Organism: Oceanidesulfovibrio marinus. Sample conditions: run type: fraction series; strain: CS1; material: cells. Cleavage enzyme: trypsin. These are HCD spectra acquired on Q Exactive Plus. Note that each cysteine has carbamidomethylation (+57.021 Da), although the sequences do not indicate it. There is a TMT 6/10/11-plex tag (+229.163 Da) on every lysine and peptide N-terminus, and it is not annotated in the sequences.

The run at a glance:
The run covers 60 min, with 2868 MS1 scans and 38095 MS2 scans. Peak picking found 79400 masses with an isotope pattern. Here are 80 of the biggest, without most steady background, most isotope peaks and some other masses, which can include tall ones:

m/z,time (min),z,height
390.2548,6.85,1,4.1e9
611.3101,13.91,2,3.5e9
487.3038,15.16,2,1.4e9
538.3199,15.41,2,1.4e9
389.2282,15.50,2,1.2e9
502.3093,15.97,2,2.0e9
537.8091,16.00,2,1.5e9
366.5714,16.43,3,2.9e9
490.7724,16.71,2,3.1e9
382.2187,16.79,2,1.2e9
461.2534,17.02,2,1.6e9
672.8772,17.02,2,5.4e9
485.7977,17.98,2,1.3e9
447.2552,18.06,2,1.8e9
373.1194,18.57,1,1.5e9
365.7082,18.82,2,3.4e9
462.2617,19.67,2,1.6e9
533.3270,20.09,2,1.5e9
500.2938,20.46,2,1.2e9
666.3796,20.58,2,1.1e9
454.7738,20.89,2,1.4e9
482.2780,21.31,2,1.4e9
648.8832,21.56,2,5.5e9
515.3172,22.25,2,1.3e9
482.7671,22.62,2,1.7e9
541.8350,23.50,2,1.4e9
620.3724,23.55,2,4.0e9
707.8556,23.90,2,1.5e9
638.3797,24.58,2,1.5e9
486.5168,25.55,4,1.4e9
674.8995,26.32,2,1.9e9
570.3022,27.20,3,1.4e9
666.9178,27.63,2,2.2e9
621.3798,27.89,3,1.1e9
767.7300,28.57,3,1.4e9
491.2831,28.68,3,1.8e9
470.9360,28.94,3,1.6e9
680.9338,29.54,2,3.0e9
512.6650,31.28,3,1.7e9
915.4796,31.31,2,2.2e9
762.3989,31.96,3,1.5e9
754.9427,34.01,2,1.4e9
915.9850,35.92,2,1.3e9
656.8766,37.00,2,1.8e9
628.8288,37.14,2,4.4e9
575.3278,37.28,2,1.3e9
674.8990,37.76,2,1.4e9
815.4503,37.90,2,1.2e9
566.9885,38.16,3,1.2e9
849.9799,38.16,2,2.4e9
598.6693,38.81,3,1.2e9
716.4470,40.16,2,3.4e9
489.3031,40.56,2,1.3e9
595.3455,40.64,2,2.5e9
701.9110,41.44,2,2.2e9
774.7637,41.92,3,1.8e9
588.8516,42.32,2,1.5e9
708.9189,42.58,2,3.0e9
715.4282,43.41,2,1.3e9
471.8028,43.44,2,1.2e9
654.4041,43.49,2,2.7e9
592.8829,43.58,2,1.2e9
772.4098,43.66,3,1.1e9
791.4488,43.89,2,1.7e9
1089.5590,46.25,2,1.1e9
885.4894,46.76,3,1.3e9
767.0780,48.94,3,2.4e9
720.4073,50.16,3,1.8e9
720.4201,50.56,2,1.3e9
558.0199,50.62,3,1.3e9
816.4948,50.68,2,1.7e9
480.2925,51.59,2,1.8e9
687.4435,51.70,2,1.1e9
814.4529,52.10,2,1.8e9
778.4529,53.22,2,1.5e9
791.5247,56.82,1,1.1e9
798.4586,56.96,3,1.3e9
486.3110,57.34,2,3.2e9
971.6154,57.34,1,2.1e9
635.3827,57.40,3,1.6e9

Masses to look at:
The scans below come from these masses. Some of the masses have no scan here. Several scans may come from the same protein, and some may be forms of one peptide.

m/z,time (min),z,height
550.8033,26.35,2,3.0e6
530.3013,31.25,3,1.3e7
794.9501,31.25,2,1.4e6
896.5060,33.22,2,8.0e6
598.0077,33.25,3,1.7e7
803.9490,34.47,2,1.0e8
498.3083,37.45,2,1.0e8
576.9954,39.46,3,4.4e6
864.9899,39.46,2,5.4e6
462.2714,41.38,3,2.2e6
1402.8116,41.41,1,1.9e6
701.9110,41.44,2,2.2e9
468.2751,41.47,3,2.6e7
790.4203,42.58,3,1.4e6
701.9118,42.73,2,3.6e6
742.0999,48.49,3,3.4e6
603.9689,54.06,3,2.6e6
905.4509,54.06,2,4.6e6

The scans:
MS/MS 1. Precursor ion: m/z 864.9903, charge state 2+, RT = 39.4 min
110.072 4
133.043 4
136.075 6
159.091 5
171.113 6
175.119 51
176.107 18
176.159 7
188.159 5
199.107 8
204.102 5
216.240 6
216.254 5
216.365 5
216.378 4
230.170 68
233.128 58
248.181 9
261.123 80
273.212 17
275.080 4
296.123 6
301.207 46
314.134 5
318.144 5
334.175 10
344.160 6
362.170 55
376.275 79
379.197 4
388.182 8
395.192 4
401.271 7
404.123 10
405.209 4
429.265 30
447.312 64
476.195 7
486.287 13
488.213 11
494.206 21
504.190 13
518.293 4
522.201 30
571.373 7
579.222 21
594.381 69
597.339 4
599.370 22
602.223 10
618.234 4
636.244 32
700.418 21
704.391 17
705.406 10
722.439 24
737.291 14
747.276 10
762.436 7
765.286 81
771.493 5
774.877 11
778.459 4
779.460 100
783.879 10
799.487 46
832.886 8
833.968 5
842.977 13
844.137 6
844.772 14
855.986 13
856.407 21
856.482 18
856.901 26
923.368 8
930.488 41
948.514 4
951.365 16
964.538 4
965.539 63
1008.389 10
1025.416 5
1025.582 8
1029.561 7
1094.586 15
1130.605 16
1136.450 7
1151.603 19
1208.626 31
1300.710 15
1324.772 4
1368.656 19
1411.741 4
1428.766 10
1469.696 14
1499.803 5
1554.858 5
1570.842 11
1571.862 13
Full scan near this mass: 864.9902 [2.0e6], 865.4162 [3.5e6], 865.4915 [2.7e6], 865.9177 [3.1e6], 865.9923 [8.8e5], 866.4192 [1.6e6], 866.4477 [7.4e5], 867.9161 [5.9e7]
Marked peaks: 175.119 = y(1)+ +R; 405.209 = y(3)+ +TE; 518.293 = y(4)+ +L; 704.391 = y(6)+ +SV; 930.488 = y(8)+ +PE; 1029.561 = y(9)+ +V; 1130.605 = y(10)+ +T; 1300.710 = y(12)+ +GL; 1428.766 = y(13)+ +Q; 301.207 = b(1)+ +A; 429.265 = b(2)+ +Q; 486.287 = b(3)+ +G; 599.370 = b(4)+ +L; 700.418 = b(5)+ +T; 799.487 = b(6)+ +V; 1025.582 = b(8)+ +PE; 1324.772 = b(11)+ +SVL; 1554.858 = b(13)+ +TE; 388.182 = y(3)-NH3+; 1411.741 = y(13)-NH3+; 273.212 = a(1)+; 401.271 = a(2)+; 571.373 = a(4)+; 771.493 = a(6)+; 855.986 = precursor-H2O++; 856.482 = precursor-NH3++; 296.123 = int(PES-H2O); 314.134 = int(PES); 230.170 = tag ion
What it could be:
1) AQGLTVPESVLTER - 0.99
Source protein: Octanoyltransferase (lipB, A0ABX6NJY5)

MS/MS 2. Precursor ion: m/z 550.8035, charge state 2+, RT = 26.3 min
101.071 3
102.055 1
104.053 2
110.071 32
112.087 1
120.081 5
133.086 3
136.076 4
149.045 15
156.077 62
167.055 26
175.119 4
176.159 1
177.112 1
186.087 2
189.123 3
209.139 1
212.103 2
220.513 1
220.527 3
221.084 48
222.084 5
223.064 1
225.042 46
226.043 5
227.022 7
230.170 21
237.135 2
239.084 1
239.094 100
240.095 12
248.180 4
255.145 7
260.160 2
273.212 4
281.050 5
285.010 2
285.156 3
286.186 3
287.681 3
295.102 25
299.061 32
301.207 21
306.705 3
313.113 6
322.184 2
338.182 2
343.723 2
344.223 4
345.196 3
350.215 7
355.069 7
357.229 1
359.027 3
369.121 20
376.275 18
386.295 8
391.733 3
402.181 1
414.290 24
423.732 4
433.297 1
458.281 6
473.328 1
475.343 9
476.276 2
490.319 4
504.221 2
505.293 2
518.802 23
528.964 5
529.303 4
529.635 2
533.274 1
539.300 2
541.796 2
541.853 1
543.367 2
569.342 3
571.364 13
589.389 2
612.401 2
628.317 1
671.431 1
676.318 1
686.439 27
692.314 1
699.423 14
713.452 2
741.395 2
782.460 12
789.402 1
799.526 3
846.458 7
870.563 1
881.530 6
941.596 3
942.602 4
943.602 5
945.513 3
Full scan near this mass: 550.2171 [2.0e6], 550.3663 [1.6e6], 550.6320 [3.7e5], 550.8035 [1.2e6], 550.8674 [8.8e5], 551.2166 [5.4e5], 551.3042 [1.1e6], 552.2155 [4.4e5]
Marked peaks: 156.077 = y(1)+ +H; 255.145 = y(2)+ +V; 402.181 = y(3)+ +M(+15.99); 345.196 = b(1)+ +D; 458.281 = b(2)+ +L; 571.364 = b(3)+ +I; 699.423 = b(4)+ +Q; 846.458 = b(5)+ +M(+15.99); 237.135 = y(2)-H2O+; 338.182 = y(3)-CH4SO+; 782.460 = b(5)-CH4SO+; 881.530 = b(6)-CH4SO+; 543.367 = a(3)+; 671.431 = a(4)+; 518.802 = precursor-CH4SO++; 541.796 = precursor-H2O++; 101.071 = Q immonium; 104.053 = M immonium; 110.071 = H immonium; 230.170 = tag ion
What it could be:
1) DLIQM(+15.99)VH - 0.99
Source protein: 2-amino-3,7-dideoxy-D-threo-hept-6-ulosonate synthase (DQK91_05055, A0A6P1ZNY8)

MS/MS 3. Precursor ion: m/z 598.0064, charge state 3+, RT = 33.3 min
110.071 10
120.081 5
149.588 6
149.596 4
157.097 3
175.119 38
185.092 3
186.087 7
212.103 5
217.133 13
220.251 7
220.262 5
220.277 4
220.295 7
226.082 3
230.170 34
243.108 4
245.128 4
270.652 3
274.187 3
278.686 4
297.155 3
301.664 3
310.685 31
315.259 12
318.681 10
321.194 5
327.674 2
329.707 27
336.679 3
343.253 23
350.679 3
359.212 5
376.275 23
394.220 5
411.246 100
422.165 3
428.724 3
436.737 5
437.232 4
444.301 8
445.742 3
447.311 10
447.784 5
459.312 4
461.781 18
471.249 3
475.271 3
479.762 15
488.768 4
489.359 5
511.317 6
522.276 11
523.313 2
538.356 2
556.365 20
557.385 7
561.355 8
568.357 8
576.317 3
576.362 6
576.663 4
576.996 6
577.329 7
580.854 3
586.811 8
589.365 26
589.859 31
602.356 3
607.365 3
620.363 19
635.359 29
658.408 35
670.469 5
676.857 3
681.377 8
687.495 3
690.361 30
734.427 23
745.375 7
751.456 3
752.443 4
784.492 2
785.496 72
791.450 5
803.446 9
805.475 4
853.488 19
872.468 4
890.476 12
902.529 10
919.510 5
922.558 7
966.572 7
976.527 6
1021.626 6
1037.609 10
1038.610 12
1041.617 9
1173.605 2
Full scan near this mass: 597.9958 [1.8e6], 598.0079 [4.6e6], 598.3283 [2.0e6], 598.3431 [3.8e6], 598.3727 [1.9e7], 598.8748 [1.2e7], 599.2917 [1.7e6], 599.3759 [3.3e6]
Marked peaks: 376.275 = y(1)+ +K; 447.311 = y(2)+ +A; 561.355 = y(3)+ +N; 658.408 = y(4)+ +P; 329.707 = y(4)++; 805.475 = y(5)+ +F; 902.529 = y(6)+ +P; 475.271 = b(3)+ +SAS; 576.317 = b(4)+ +T; 690.361 = b(5)+ +N; 803.446 = b(6)+ +I; 890.476 = b(7)+ +S; 321.194 = y(4)-NH3++; 872.468 = b(7)-H2O+; 120.081 = F immonium; 230.170 = tag ion
What it could be:
1) SASTNISPFPNAK - 0.99
Source protein: 2-amino-3,7-dideoxy-D-threo-hept-6-ulosonate synthase (DQK91_05055, A0A6P1ZNY8)

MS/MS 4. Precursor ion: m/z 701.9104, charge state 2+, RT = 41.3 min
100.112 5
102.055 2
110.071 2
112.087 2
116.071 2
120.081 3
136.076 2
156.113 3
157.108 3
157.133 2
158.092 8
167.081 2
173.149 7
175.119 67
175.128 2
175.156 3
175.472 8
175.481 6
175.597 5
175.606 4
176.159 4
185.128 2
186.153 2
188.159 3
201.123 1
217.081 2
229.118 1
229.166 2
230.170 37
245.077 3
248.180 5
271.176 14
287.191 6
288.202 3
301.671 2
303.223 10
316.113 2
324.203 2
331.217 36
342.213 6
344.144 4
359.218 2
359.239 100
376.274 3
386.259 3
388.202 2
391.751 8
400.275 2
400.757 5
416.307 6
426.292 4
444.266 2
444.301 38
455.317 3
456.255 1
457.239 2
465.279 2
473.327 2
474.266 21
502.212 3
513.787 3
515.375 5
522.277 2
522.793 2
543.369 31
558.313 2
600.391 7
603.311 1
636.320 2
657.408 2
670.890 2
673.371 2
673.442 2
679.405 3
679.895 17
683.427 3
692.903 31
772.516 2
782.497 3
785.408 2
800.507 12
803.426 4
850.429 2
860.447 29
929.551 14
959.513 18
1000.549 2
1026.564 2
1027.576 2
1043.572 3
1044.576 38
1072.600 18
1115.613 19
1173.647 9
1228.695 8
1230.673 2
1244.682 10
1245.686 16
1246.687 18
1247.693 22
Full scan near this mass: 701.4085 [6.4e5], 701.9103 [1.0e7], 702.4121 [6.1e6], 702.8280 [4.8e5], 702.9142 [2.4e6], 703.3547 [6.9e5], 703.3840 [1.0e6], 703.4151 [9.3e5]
Marked peaks: 175.119 = y(1)+ +R; 288.202 = y(2)+ +I; 359.239 = y(3)+ +A; 474.266 = y(4)+ +D; 603.311 = y(5)+ +E; 803.426 = y(7)+ +TV; 860.447 = y(8)+ +G; 959.513 = y(9)+ +V; 1072.600 = y(10)+ +L; 331.217 = b(1)+ +T; 444.301 = b(2)+ +L; 543.369 = b(3)+ +V; 600.391 = b(4)+ +G; 800.507 = b(6)+ +TV; 929.551 = b(7)+ +E; 1044.576 = b(8)+ +D; 1115.613 = b(9)+ +A; 1228.695 = b(10)+ +I; 157.108 = y(1)-H2O+; 158.092 = y(1)-NH3+; 271.176 = y(2)-NH3+; 342.213 = y(3)-NH3+; 456.255 = y(4)-H2O+; 457.239 = y(4)-NH3+; 785.408 = y(7)-H2O+; 426.292 = b(2)-H2O+; 683.427 = b(5)-H2O+; 782.497 = b(6)-H2O+; 1026.564 = b(8)-H2O+; 303.223 = a(1)+; 416.307 = a(2)+; 515.375 = a(3)+; 772.516 = a(6)+; 692.903 = precursor-H2O++; 157.133 = int(AI-CO); 185.128 = int(AI); 201.123 = int(TV); 217.081 = int(ED-CO); 229.118 = int(VE); 245.077 = int(ED); 316.113 = int(EDA); 344.144 = int(VED); 102.055 = E immonium; 112.087 = R-NH3 immonium; 230.170 = tag ion; 1027.576 = b(8)-H2O+ isotope
What it could be:
1) TLVGTVEDAIR - 0.99
Source protein: 2-amino-3,7-dideoxy-D-threo-hept-6-ulosonate synthase (DQK91_05055, A0A6P1ZNY8)

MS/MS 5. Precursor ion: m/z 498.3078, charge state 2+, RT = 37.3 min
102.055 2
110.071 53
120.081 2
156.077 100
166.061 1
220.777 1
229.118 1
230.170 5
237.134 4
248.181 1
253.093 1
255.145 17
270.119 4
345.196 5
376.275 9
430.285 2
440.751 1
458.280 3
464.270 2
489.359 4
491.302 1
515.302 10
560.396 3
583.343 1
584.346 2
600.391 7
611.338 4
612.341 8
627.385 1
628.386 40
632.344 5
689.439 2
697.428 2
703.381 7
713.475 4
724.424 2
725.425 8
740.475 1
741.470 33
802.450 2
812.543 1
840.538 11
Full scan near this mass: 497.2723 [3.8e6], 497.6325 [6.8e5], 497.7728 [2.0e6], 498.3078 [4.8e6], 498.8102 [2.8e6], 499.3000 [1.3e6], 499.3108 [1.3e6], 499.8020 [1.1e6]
Marked peaks: 156.077 = y(1)+ +H; 255.145 = y(2)+ +V; 345.196 = b(1)+ +D; 458.280 = b(2)+ +I; 515.302 = b(3)+ +G; 628.386 = b(4)+ +L; 741.470 = b(5)+ +I; 840.538 = b(6)+ +V; 237.134 = y(2)-H2O+; 430.285 = a(2)+; 600.391 = a(4)+; 713.475 = a(5)+; 812.543 = a(6)+; 110.071 = H immonium; 230.170 = tag ion
What it could be:
1) DIGLIVH - 0.98
Source protein: 2-amino-3,7-dideoxy-D-threo-hept-6-ulosonate synthase (DQK91_05055, A0A6P1ZNY8)

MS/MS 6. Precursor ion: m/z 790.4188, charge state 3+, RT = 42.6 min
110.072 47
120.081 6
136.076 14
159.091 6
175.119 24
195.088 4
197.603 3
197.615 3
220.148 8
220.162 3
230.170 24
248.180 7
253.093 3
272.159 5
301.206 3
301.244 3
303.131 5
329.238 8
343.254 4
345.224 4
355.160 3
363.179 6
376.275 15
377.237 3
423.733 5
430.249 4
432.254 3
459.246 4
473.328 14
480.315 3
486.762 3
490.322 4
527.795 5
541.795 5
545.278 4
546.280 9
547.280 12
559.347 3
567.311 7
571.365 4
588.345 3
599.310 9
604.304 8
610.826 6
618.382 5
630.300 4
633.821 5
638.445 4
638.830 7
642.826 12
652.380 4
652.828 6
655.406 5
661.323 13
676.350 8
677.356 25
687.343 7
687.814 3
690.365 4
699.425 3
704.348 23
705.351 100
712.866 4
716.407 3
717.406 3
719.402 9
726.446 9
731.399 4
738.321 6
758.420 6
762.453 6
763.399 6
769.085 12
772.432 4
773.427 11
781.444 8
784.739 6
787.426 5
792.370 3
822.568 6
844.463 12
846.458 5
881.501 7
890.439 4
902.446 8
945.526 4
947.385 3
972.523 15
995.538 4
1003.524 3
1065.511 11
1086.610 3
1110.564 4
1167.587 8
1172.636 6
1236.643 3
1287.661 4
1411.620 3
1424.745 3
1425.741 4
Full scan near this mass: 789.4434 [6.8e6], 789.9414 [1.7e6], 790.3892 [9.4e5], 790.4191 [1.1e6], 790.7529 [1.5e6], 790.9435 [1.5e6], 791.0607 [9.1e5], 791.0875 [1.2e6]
Relative to scan 2, the neutral mass is about 1268.64 Da heavier. The peaks in common include scan 2's b(3)+, b(4)+ and b(5)+.
Marked peaks: 175.119 = y(1)+ +R; 588.345 = y(6)+; 716.407 = y(8)+ +GA; 773.427 = y(9)+ +G; 844.463 = y(10)+ +A; 972.523 = y(11)+ +Q; 486.762 = y(11)++; 1172.636 = y(13)+ +SI; 1287.661 = y(14)+ +D; 712.866 = y(15)++ +H; 571.365 = b(3)+ +DLI; 699.425 = b(4)+ +Q; 846.458 = b(5)+ +M(+15.99); 945.526 = b(6)+ +V; 541.795 = b(7)++ +H; 599.310 = b(8)++ +D; 642.826 = b(9)++ +S; 763.399 = b(11)++ +IQ; 704.348 = y(15)-NH3++; 633.821 = b(9)-H2O++; 690.365 = b(10)-H2O++; 769.085 = precursor-CH4SO+++; 784.739 = precursor-NH3+++; 110.072 = H immonium; 230.170 = tag ion
What it could be:
1) DLIQM(+15.99)VHDSIQAGGAGLSVGR - 0.98
Source protein: 2-amino-3,7-dideoxy-D-threo-hept-6-ulosonate synthase (DQK91_05055, A0A6P1ZNY8)

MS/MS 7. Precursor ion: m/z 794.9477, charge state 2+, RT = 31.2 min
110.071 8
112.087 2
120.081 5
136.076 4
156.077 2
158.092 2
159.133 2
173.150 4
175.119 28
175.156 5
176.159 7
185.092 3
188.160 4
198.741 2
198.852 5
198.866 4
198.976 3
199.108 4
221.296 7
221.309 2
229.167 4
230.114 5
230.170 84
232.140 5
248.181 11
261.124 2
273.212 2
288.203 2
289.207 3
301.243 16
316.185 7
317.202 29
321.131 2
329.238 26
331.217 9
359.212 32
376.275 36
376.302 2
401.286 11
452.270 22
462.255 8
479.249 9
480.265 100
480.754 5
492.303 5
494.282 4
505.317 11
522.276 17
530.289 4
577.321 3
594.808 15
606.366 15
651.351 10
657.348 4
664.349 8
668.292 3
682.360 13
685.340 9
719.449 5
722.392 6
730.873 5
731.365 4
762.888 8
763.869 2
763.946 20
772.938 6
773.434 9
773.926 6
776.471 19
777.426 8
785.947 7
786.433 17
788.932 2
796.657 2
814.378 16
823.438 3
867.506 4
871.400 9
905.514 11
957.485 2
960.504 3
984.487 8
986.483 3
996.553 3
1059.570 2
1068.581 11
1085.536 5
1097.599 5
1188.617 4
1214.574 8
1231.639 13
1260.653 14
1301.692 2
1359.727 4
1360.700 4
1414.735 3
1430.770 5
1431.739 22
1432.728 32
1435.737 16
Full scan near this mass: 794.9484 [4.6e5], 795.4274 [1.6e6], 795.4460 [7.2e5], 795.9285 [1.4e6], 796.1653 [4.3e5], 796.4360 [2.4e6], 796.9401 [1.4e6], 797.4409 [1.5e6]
Marked peaks: 175.119 = y(1)+ +R; 288.203 = y(2)+ +L; 401.286 = y(3)+ +L; 867.506 = y(7)+; 996.553 = y(8)+ +E; 1097.599 = y(9)+ +T; 1260.653 = y(10)+ +Y; 329.238 = b(1)+ +V; 492.303 = b(2)+ +Y; 722.392 = b(4)+ +TE; 823.438 = b(5)+ +T; 960.504 = b(6)+ +H; 480.754 = b(6)++; 1059.570 = b(7)+ +V; 530.289 = b(7)++; 1188.617 = b(8)+ +E; 594.808 = b(8)++; 1301.692 = b(9)+ +L; 651.351 = b(9)++; 158.092 = y(1)-NH3+; 301.243 = a(1)+; 785.947 = precursor-H2O++; 786.433 = precursor-NH3++; 110.071 = H immonium; 112.087 = R-NH3 immonium; 136.076 = Y immonium; 230.170 = tag ion
What it could be:
1) VYTETHVELLR - 0.99
Source protein: MerR family transcriptional regulator (DQK91_04750, A0A6P1ZJS8)
Likely co-fragmented peptide: EYYEGLTEK (2+, m/z 795.43): 376.275 = y(1)+; 505.317 = y(2)+; 522.276 = b(2)+; 606.366 = y(3)+; 685.340 = b(3)+; 719.449 = y(4)+; 776.471 = y(5)+; 814.378 = b(4)+; 871.400 = b(5)+; 905.514 = y(6)+; 984.487 = b(6)+; 1068.581 = y(7)+; 1085.536 = b(7)+; 1214.574 = b(8)+; 1231.639 = y(8)+

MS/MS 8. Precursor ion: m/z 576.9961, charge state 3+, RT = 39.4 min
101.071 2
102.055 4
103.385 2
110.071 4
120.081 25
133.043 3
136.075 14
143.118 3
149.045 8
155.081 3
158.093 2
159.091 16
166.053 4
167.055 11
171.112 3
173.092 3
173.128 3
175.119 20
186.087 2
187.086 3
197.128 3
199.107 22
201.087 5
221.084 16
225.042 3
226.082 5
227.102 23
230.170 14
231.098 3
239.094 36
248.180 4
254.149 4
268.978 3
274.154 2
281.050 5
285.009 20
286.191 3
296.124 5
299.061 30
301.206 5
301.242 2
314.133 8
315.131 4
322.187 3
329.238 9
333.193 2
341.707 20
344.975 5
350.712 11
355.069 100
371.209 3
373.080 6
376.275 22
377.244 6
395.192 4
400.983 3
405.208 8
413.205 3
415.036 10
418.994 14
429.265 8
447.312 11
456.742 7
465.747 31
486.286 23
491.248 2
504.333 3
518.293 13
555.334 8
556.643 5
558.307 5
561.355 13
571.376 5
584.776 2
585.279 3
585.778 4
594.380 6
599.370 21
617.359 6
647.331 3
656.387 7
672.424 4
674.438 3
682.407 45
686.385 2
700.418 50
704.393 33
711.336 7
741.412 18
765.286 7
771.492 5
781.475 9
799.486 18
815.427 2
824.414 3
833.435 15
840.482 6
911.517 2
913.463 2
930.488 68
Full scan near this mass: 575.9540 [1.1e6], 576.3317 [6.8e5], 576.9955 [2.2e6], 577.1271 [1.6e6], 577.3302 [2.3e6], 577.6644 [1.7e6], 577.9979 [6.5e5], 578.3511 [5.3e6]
The same neutral mass as scan 1, in a different charge state and at about the same time. Recurring here: scan 1's b(4)+, b(5)+, b(6)+, y(1)+, y(3)+, y(4)+, y(6)+ and y(8)+.
Marked peaks: 175.119 = y(1)+ +R; 405.208 = y(3)+ +TE; 518.293 = y(4)+ +L; 617.359 = y(5)+ +V; 704.393 = y(6)+ +S; 833.435 = y(7)+ +E; 930.488 = y(8)+ +P; 465.747 = y(8)++; 301.206 = b(1)+ +A; 429.265 = b(2)+ +Q; 486.286 = b(3)+ +G; 599.370 = b(4)+ +L; 700.418 = b(5)+ +T; 799.486 = b(6)+ +V; 158.093 = y(1)-NH3+; 686.385 = y(6)-H2O+; 815.427 = y(7)-H2O+; 913.463 = y(8)-NH3+; 456.742 = y(8)-H2O++; 682.407 = b(5)-H2O+; 781.475 = b(6)-H2O+; 571.376 = a(4)+; 672.424 = a(5)+; 771.492 = a(6)+; 296.124 = int(PES-H2O); 314.133 = int(PES); 413.205 = int(VPES); 101.071 = Q immonium; 102.055 = E immonium; 230.170 = tag ion
What it could be:
1) AQGLTVPESVLTER - 0.99
Source protein: Octanoyltransferase (lipB, A0ABX6NJY5)

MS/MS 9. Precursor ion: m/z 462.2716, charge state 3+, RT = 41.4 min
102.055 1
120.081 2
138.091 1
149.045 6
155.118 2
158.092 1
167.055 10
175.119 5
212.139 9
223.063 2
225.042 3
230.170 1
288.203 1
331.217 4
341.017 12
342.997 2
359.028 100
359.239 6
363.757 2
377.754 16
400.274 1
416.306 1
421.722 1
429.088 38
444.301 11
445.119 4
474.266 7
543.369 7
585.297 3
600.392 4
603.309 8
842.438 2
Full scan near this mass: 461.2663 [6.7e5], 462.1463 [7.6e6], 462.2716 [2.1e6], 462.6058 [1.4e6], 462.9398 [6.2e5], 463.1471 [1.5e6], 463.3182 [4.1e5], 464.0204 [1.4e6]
Relative to scan 4, this peptide measures about 18.01 Da lighter. The peaks in common include that scan's b(2)+, b(3)+, b(4)+, y(1)+, y(2)+, y(3)+, y(4)+ and y(5)+. Shifted by that mass: that scan's y(8)+ to 842.438.
Marked peaks: 175.119 = y(1)+ +R; 288.203 = y(2)+ +I; 359.239 = y(3)+ +A; 474.266 = y(4)+ +D; 603.309 = y(5)+ +E; 842.438 = y(8)+ +GT(-18.01)V; 421.722 = y(8)++; 331.217 = b(1)+ +T; 444.301 = b(2)+ +L; 543.369 = b(3)+ +V; 600.392 = b(4)+ +G; 158.092 = y(1)-NH3+; 585.297 = y(5)-H2O+; 416.306 = a(2)+; 102.055 = E immonium; 230.170 = tag ion
What it could be:
1) TLVGT(-18.01)VEDAIR - 0.85
Source protein: 2-amino-3,7-dideoxy-D-threo-hept-6-ulosonate synthase (DQK91_05055, A0A6P1ZNY8)

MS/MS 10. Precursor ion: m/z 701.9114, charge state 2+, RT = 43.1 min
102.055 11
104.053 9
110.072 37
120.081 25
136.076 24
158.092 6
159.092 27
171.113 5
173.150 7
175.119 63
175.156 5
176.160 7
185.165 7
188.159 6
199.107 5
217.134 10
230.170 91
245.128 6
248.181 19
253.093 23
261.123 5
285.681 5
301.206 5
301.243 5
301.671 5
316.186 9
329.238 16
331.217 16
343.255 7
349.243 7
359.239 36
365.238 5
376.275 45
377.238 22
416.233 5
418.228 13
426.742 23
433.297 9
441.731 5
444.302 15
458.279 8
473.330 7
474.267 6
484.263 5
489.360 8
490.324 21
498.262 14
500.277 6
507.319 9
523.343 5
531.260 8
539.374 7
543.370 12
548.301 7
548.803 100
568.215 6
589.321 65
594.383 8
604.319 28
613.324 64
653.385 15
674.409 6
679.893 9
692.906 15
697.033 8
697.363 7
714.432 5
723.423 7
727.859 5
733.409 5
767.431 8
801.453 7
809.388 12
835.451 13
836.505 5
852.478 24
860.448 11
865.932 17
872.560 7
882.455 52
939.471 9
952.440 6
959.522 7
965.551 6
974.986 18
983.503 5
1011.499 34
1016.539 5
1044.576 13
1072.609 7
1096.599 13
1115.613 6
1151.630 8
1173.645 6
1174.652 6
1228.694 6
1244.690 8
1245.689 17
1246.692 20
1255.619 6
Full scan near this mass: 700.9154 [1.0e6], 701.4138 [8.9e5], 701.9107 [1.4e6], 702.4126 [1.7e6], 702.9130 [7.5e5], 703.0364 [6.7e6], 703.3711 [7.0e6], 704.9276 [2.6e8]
The same precursor as scan 4, but 2 min later. The peaks in common include scan 4's b(8)+, b(9)+, b(10)+, y(1)+, y(3)+, y(4)+, y(8)+ and y(9)+.
Marked peaks: 175.119 = y(1)+ +R; 359.239 = y(3)+ +AI; 474.267 = y(4)+ +D; 860.448 = y(8)+; 959.522 = y(9)+ +V; 331.217 = b(1)+ +T; 444.302 = b(2)+ +L; 543.370 = b(3)+ +V; 1044.576 = b(8)+; 1115.613 = b(9)+ +A; 1228.694 = b(10)+ +I; 158.092 = y(1)-NH3+; 692.906 = precursor-H2O++; 102.055 = E immonium; 230.170 = tag ion
What it could be:
1) TLVGTVEDAIR - 0.90
Source protein: 2-amino-3,7-dideoxy-D-threo-hept-6-ulosonate synthase (DQK91_05055, A0A6P1ZNY8)

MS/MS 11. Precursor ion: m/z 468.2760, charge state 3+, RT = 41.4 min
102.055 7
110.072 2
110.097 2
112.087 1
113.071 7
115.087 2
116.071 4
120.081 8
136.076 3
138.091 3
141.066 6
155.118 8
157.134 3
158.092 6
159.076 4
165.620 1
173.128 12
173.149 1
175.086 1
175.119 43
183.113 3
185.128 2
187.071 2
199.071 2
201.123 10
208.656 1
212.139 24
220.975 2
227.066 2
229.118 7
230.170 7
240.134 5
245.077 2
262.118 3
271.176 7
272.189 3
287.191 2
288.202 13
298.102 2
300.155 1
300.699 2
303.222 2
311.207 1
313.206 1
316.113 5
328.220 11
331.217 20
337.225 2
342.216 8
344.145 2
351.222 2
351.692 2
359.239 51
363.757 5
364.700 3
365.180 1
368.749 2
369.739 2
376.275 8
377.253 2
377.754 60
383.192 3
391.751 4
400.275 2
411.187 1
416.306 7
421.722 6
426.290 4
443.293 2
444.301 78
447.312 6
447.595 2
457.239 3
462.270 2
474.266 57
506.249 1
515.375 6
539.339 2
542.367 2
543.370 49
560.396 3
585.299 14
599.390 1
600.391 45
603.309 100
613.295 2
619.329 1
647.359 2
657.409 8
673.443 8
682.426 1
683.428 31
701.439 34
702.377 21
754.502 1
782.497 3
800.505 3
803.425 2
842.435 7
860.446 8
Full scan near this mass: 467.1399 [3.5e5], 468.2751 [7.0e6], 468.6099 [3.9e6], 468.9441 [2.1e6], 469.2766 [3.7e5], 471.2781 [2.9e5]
The same neutral mass as scan 4, in a different charge state and at about the same time. The peaks in common include scan 4's b(6)+, y(1)+, y(2)+, y(3)+, y(4)+, y(5)+, y(7)+ and y(8)+.
Marked peaks: 175.119 = y(1)+ +R; 288.202 = y(2)+ +I; 359.239 = y(3)+ +A; 474.266 = y(4)+ +D; 603.309 = y(5)+ +E; 702.377 = y(6)+ +V; 351.692 = y(6)++; 803.425 = y(7)+ +T; 860.446 = y(8)+ +G; 331.217 = b(1)+ +T; 444.301 = b(2)+ +L; 543.370 = b(3)+ +V; 600.391 = b(4)+ +G; 701.439 = b(5)+ +T; 800.505 = b(6)+ +V; 158.092 = y(1)-NH3+; 271.176 = y(2)-NH3+; 342.216 = y(3)-NH3+; 457.239 = y(4)-NH3+; 585.299 = y(5)-H2O+; 842.435 = y(8)-H2O+; 421.722 = y(8)-H2O++; 426.290 = b(2)-H2O+; 683.428 = b(5)-H2O+; 782.497 = b(6)-H2O+; 303.222 = a(1)+; 416.306 = a(2)+; 515.375 = a(3)+; 673.443 = a(5)+; 462.270 = precursor-H2O+++; 141.066 = int(GT-H2O); 157.134 = int(AI-CO); 159.076 = int(GT); 173.128 = int(TV-CO); 183.113 = int(TV-H2O); 185.128 = int(AI); 187.071 = int(DA); 201.123 = int(TV); 227.066 = int(ED-H2O); 229.118 = int(VE); 245.077 = int(ED); 298.102 = int(EDA-H2O); 300.155 = int(DAI); 316.113 = int(EDA); 344.145 = int(VED); 102.055 = E immonium; 112.087 = R-NH3 immonium; 230.170 = tag ion
What it could be:
1) TLVGTVEDAIR - 0.99
Source protein: 2-amino-3,7-dideoxy-D-threo-hept-6-ulosonate synthase (DQK91_05055, A0A6P1ZNY8)

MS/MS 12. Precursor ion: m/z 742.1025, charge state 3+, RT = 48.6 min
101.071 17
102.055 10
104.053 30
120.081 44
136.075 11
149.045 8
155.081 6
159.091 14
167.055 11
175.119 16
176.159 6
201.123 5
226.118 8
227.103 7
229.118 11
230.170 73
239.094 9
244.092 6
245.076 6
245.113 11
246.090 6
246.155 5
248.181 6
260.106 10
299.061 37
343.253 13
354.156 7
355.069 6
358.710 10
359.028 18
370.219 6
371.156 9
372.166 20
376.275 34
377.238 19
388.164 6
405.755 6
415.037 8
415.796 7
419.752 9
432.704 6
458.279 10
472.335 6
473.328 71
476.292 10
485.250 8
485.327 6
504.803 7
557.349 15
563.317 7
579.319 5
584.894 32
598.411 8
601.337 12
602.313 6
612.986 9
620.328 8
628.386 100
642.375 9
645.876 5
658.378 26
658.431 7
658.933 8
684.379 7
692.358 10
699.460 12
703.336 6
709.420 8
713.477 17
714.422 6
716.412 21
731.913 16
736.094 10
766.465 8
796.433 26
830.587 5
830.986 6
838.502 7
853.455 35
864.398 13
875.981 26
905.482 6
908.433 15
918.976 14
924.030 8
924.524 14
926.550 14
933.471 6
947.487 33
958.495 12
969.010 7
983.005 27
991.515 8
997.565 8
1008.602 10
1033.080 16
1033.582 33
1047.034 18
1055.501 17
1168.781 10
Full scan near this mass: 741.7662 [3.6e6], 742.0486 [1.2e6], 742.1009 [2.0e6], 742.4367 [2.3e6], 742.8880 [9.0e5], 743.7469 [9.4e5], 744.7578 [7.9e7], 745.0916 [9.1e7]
Marked peaks: 376.275 = y(1)+ +K; 473.328 = y(2)+ +P; 830.587 = y(3)+ +K; 415.796 = y(3)++; 472.335 = y(4)++ +L; 1168.781 = y(6)+ +PQ; 584.894 = y(6)++; 658.431 = y(7)++ +F; 766.465 = y(9)++ +SE; 830.986 = y(10)++ +E; 924.030 = y(11)++ +W; 377.238 = b(1)+ +F; 563.317 = b(2)+ +W; 692.358 = b(3)+ +E; 908.433 = b(5)+ +SE; 1055.501 = b(6)+ +F; 875.981 = b(10)++; 736.094 = precursor-NH3+++; 101.071 = Q immonium; 102.055 = E immonium; 120.081 = F immonium; 159.091 = W immonium; 230.170 = tag ion; 658.933 = y(7)++ isotope; 924.524 = y(11)++ isotope
What it could be:
1) FWESEFPQLKPK via the M+1 peak - 0.99
Source protein: MerR family transcriptional regulator (DQK91_04750, A0A6P1ZJS8)

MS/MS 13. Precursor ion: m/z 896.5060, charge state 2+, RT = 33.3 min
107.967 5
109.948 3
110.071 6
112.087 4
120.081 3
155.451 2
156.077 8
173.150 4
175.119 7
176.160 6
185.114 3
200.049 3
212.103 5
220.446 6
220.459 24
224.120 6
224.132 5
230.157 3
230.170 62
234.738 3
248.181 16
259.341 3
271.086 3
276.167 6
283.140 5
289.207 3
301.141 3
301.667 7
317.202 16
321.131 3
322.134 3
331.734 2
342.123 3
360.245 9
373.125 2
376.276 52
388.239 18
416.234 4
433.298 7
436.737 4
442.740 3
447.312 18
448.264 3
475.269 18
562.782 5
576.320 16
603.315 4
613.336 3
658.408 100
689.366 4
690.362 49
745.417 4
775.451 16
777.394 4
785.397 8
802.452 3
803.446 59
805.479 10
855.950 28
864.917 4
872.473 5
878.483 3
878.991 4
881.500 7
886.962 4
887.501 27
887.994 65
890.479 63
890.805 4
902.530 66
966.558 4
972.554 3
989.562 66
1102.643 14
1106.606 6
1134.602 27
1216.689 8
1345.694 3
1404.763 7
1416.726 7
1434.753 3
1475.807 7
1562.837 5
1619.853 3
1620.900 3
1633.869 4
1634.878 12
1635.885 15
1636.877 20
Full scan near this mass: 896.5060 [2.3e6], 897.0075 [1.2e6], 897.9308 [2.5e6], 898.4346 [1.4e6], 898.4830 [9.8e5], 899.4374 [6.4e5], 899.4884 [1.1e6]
The same neutral mass as scan 3, at another charge and at about the same time. Recurring here: that scan's b(5)+, b(6)+, b(7)+, y(1)+, y(2)+, y(4)+, y(5)+ and y(6)+.
Marked peaks: 376.276 = y(1)+ +K; 447.312 = y(2)+ +A; 658.408 = y(4)+ +PN; 805.479 = y(5)+ +F; 902.530 = y(6)+ +P; 989.562 = y(7)+ +S; 1102.643 = y(8)+ +I; 1216.689 = y(9)+ +N; 1404.763 = y(11)+ +ST; 1475.807 = y(12)+ +A; 317.202 = b(1)+ +S; 388.239 = b(2)+ +A; 475.269 = b(3)+ +S; 576.320 = b(4)+ +T; 690.362 = b(5)+ +N; 803.446 = b(6)+ +I; 890.479 = b(7)+ +S; 1134.602 = b(9)+ +PF; 1345.694 = b(11)+ +PN; 1416.726 = b(12)+ +A; 872.473 = b(7)-H2O+; 289.207 = a(1)+; 360.245 = a(2)+; 775.451 = a(6)+; 1106.606 = a(9)+; 887.501 = precursor-H2O++; 887.994 = precursor-NH3++; 212.103 = int(PN); 283.140 = int(PNA); 120.081 = F immonium; 230.170 = tag ion
What it could be:
1) SASTNISPFPNAK - 0.99
Source protein: 2-amino-3,7-dideoxy-D-threo-hept-6-ulosonate synthase (DQK91_05055, A0A6P1ZNY8)

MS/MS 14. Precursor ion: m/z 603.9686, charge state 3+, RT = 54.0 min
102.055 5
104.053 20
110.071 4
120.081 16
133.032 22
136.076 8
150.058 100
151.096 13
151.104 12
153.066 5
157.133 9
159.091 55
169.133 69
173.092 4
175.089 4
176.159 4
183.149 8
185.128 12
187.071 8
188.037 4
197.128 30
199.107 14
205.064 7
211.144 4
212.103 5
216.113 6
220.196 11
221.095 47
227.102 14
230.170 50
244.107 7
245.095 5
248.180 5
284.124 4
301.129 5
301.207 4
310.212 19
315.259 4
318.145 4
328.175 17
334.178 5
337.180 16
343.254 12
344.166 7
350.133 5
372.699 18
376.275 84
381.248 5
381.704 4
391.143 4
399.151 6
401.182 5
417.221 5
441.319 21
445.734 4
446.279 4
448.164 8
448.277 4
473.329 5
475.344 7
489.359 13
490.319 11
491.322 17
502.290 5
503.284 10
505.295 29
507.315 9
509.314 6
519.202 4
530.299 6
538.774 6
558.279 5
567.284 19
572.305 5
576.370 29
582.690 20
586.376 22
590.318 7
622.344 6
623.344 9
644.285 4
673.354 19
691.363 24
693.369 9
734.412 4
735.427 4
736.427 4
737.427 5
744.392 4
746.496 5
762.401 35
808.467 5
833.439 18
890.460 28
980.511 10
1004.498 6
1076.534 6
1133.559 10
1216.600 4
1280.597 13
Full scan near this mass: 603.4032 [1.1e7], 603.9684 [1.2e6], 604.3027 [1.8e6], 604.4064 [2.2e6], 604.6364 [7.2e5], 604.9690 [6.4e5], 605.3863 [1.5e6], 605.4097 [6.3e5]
Marked peaks: 150.058 = y(1)+ +M; 221.095 = y(2)+ +A; 334.178 = y(3)+ +L; 530.299 = y(5)+ +PV; 343.254 = b(1)+ +I; 503.284 = b(2)+ +C; 590.318 = b(3)+ +S; 691.363 = b(4)+ +T; 762.401 = b(5)+ +A; 833.439 = b(6)+ +A; 890.460 = b(7)+ +G; 1076.534 = b(8)+ +W; 1133.559 = b(9)+ +G; 1280.597 = b(10)+ +M(+15.99); 572.305 = b(3)-H2O+; 673.354 = b(4)-H2O+; 744.392 = b(5)-H2O+; 1216.600 = b(10)-CH4SO+; 315.259 = a(1)+; 301.129 = int(GWG); 310.212 = int(PVL); 344.166 = int(M(+15.99)PV); 381.248 = int(PVLA); 391.143 = int(WGM(+15.99)); 401.182 = int(GM(+15.99)PV); 448.164 = int(GWGM(+15.99)); 104.053 = M immonium; 159.091 = W immonium; 230.170 = tag ion
What it could be:
1) ICSTAAGWGM(+15.99)PVLAM - 0.99
Source protein: 2-amino-3,7-dideoxy-D-threo-hept-6-ulosonate synthase (DQK91_05055, A0A6P1ZNY8)

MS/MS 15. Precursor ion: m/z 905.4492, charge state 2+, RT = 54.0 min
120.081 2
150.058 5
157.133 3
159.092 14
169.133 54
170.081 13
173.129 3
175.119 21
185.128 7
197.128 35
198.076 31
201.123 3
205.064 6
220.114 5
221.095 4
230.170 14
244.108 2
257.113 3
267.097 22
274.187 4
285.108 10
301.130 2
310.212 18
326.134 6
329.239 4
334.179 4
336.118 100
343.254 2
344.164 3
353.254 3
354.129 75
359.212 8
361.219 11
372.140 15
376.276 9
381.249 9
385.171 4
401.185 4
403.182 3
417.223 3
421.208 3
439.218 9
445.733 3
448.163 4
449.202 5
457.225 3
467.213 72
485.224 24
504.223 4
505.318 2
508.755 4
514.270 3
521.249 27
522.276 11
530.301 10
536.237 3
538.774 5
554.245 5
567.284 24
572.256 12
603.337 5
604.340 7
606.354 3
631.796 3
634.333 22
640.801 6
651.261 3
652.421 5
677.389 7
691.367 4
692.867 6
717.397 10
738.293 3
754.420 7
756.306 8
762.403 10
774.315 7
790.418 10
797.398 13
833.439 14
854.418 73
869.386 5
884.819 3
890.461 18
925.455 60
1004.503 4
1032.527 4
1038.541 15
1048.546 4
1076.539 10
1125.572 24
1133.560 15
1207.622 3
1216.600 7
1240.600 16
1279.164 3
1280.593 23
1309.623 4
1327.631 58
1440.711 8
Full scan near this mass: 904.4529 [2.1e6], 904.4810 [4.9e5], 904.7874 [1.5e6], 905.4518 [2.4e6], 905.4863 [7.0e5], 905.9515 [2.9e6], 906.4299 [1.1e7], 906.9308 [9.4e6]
Same neutral mass as scan 14, in a different charge state and at about the same time. The peaks in common include that scan's b(7)+, b(8)+, b(9)+, b(10)+, y(1)+, y(2)+, y(3)+ and y(5)+.
Marked peaks: 150.058 = y(1)+ +M; 221.095 = y(2)+ +A; 334.179 = y(3)+ +L; 530.301 = y(5)+ +PV; 343.254 = b(1)+ +I; 691.367 = b(4)+ +CST; 762.403 = b(5)+ +A; 833.439 = b(6)+ +A; 890.461 = b(7)+ +G; 1076.539 = b(8)+ +W; 1133.560 = b(9)+ +G; 1280.593 = b(10)+ +M(+15.99); 1216.600 = b(10)-CH4SO+; 1048.546 = a(8)+; 159.092 = W immonium; 230.170 = tag ion
What it could be:
1) ICSTAAGWGM(+15.99)PVLAM - 0.90
Source protein: 2-amino-3,7-dideoxy-D-threo-hept-6-ulosonate synthase (DQK91_05055, A0A6P1ZNY8)

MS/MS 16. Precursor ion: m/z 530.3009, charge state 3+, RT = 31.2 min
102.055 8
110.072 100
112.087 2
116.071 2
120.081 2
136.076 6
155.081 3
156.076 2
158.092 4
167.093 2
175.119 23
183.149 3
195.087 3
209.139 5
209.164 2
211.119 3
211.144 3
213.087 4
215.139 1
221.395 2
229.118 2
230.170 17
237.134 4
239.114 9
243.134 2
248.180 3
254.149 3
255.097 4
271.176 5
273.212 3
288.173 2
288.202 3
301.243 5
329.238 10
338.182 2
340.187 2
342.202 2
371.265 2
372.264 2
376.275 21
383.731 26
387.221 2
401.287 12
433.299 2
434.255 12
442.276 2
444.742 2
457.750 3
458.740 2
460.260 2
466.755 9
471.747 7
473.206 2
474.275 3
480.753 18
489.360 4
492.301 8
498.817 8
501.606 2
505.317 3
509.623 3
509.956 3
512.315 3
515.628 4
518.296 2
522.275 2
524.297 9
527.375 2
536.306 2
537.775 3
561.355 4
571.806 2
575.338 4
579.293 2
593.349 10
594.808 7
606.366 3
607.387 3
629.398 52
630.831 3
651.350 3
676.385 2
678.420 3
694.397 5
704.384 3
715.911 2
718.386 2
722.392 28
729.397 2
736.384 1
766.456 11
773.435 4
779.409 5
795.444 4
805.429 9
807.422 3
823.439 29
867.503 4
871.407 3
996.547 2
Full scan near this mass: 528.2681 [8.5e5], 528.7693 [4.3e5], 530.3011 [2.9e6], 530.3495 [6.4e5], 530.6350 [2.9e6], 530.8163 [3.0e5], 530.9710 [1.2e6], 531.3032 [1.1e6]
The same neutral mass as scan 7, in a different charge state and at about the same time. Recurring here: scan 7's b(6)++, b(8)++, b(9)++, y(1)+, y(2)+, y(3)+, y(7)+ and y(8)+.
Marked peaks: 175.119 = y(1)+ +R; 288.202 = y(2)+ +L; 401.287 = y(3)+ +L; 629.398 = y(5)+ +VE; 766.456 = y(6)+ +H; 383.731 = y(6)++; 867.503 = y(7)+ +T; 434.255 = y(7)++; 996.547 = y(8)+ +E; 630.831 = y(10)++ +YT; 329.238 = b(1)+ +V; 492.301 = b(2)+ +Y; 593.349 = b(3)+ +T; 722.392 = b(4)+ +E; 823.439 = b(5)+ +T; 480.753 = b(6)++ +H; 594.808 = b(8)++ +VE; 651.350 = b(9)++ +L; 158.092 = y(1)-NH3+; 271.176 = y(2)-NH3+; 512.315 = y(4)-H2O+; 575.338 = b(3)-H2O+; 704.384 = b(4)-H2O+; 805.429 = b(5)-H2O+; 471.747 = b(6)-H2O++; 301.243 = a(1)+; 694.397 = a(4)+; 795.444 = a(5)+; 524.297 = precursor-H2O+++; 209.139 = int(HV-CO); 211.119 = int(TH-CO); 215.139 = int(EL-CO); 229.118 = int(VE); 237.134 = int(HV); 239.114 = int(TH); 243.134 = int(EL); 338.182 = int(THV); 342.202 = int(VEL); 102.055 = E immonium; 110.072 = H immonium; 112.087 = R-NH3 immonium; 136.076 = Y immonium; 230.170 = tag ion
What it could be:
1) VYTETHVELLR - 0.99
Source protein: MerR family transcriptional regulator (DQK91_04750, A0A6P1ZJS8)

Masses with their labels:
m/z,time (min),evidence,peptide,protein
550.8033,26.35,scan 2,DLIQM(+15.99)VH,"2-amino-3,7-dideoxy-D-threo-hept-6-ulosonate synthase (A0A6P1ZNY8)"
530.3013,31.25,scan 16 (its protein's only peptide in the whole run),VYTETHVELLR,MerR family transcriptional regulator (A0A6P1ZJS8) (rests on one peptide)
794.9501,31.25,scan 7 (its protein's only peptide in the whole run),VYTETHVELLR,MerR family transcriptional regulator (A0A6P1ZJS8) (rests on one peptide)
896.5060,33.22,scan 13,SASTNISPFPNAK,"2-amino-3,7-dideoxy-D-threo-hept-6-ulosonate synthase (A0A6P1ZNY8)"
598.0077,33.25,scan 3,SASTNISPFPNAK,"2-amino-3,7-dideoxy-D-threo-hept-6-ulosonate synthase (A0A6P1ZNY8)"
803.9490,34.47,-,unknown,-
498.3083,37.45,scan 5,DIGLIVH,"2-amino-3,7-dideoxy-D-threo-hept-6-ulosonate synthase (A0A6P1ZNY8)"
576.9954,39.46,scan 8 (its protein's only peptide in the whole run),AQGLTVPESVLTER,lipB (rests on one peptide)
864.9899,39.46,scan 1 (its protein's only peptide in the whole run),AQGLTVPESVLTER,lipB (rests on one peptide)
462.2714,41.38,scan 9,TLVGT(-18.01)VEDAIR,"2-amino-3,7-dideoxy-D-threo-hept-6-ulosonate synthase (A0A6P1ZNY8)"
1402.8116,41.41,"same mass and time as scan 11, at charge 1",TLVGTVEDAIR,"2-amino-3,7-dideoxy-D-threo-hept-6-ulosonate synthase (A0A6P1ZNY8)"
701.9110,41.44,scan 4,TLVGTVEDAIR,"2-amino-3,7-dideoxy-D-threo-hept-6-ulosonate synthase (A0A6P1ZNY8)"
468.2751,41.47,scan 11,TLVGTVEDAIR,"2-amino-3,7-dideoxy-D-threo-hept-6-ulosonate synthase (A0A6P1ZNY8)"
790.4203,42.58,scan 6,DLIQM(+15.99)VHDSIQAGGAGLSVGR,"2-amino-3,7-dideoxy-D-threo-hept-6-ulosonate synthase (A0A6P1ZNY8)"
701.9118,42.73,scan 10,TLVGTVEDAIR,"2-amino-3,7-dideoxy-D-threo-hept-6-ulosonate synthase (A0A6P1ZNY8)"
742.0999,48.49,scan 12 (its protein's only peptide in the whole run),FWESEFPQLKPK via the M+1 peak,MerR family transcriptional regulator (A0A6P1ZJS8) (rests on one peptide)
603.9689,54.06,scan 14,ICSTAAGWGM(+15.99)PVLAM,"2-amino-3,7-dideoxy-D-threo-hept-6-ulosonate synthase (A0A6P1ZNY8)"
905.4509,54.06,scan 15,ICSTAAGWGM(+15.99)PVLAM,"2-amino-3,7-dideoxy-D-threo-hept-6-ulosonate synthase (A0A6P1ZNY8)"

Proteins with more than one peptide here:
- Scans 2, 3, 4, 5, 6, 9, 10, 11, 13, 14 and 15: 6 peptides of 2-amino-3,7-dideoxy-D-threo-hept-6-ulosonate synthase (DQK91_05055, A0A6P1ZNY8). These scans cover residues 72-78, 80-103, 130-144 and 211-231 of its 268 residues.
- Scans 7, 12 and 16: 2 peptides of MerR family transcriptional regulator (DQK91_04750, A0A6P1ZJS8). These scans cover residues 29-40 and 48-58 of its 110 residues.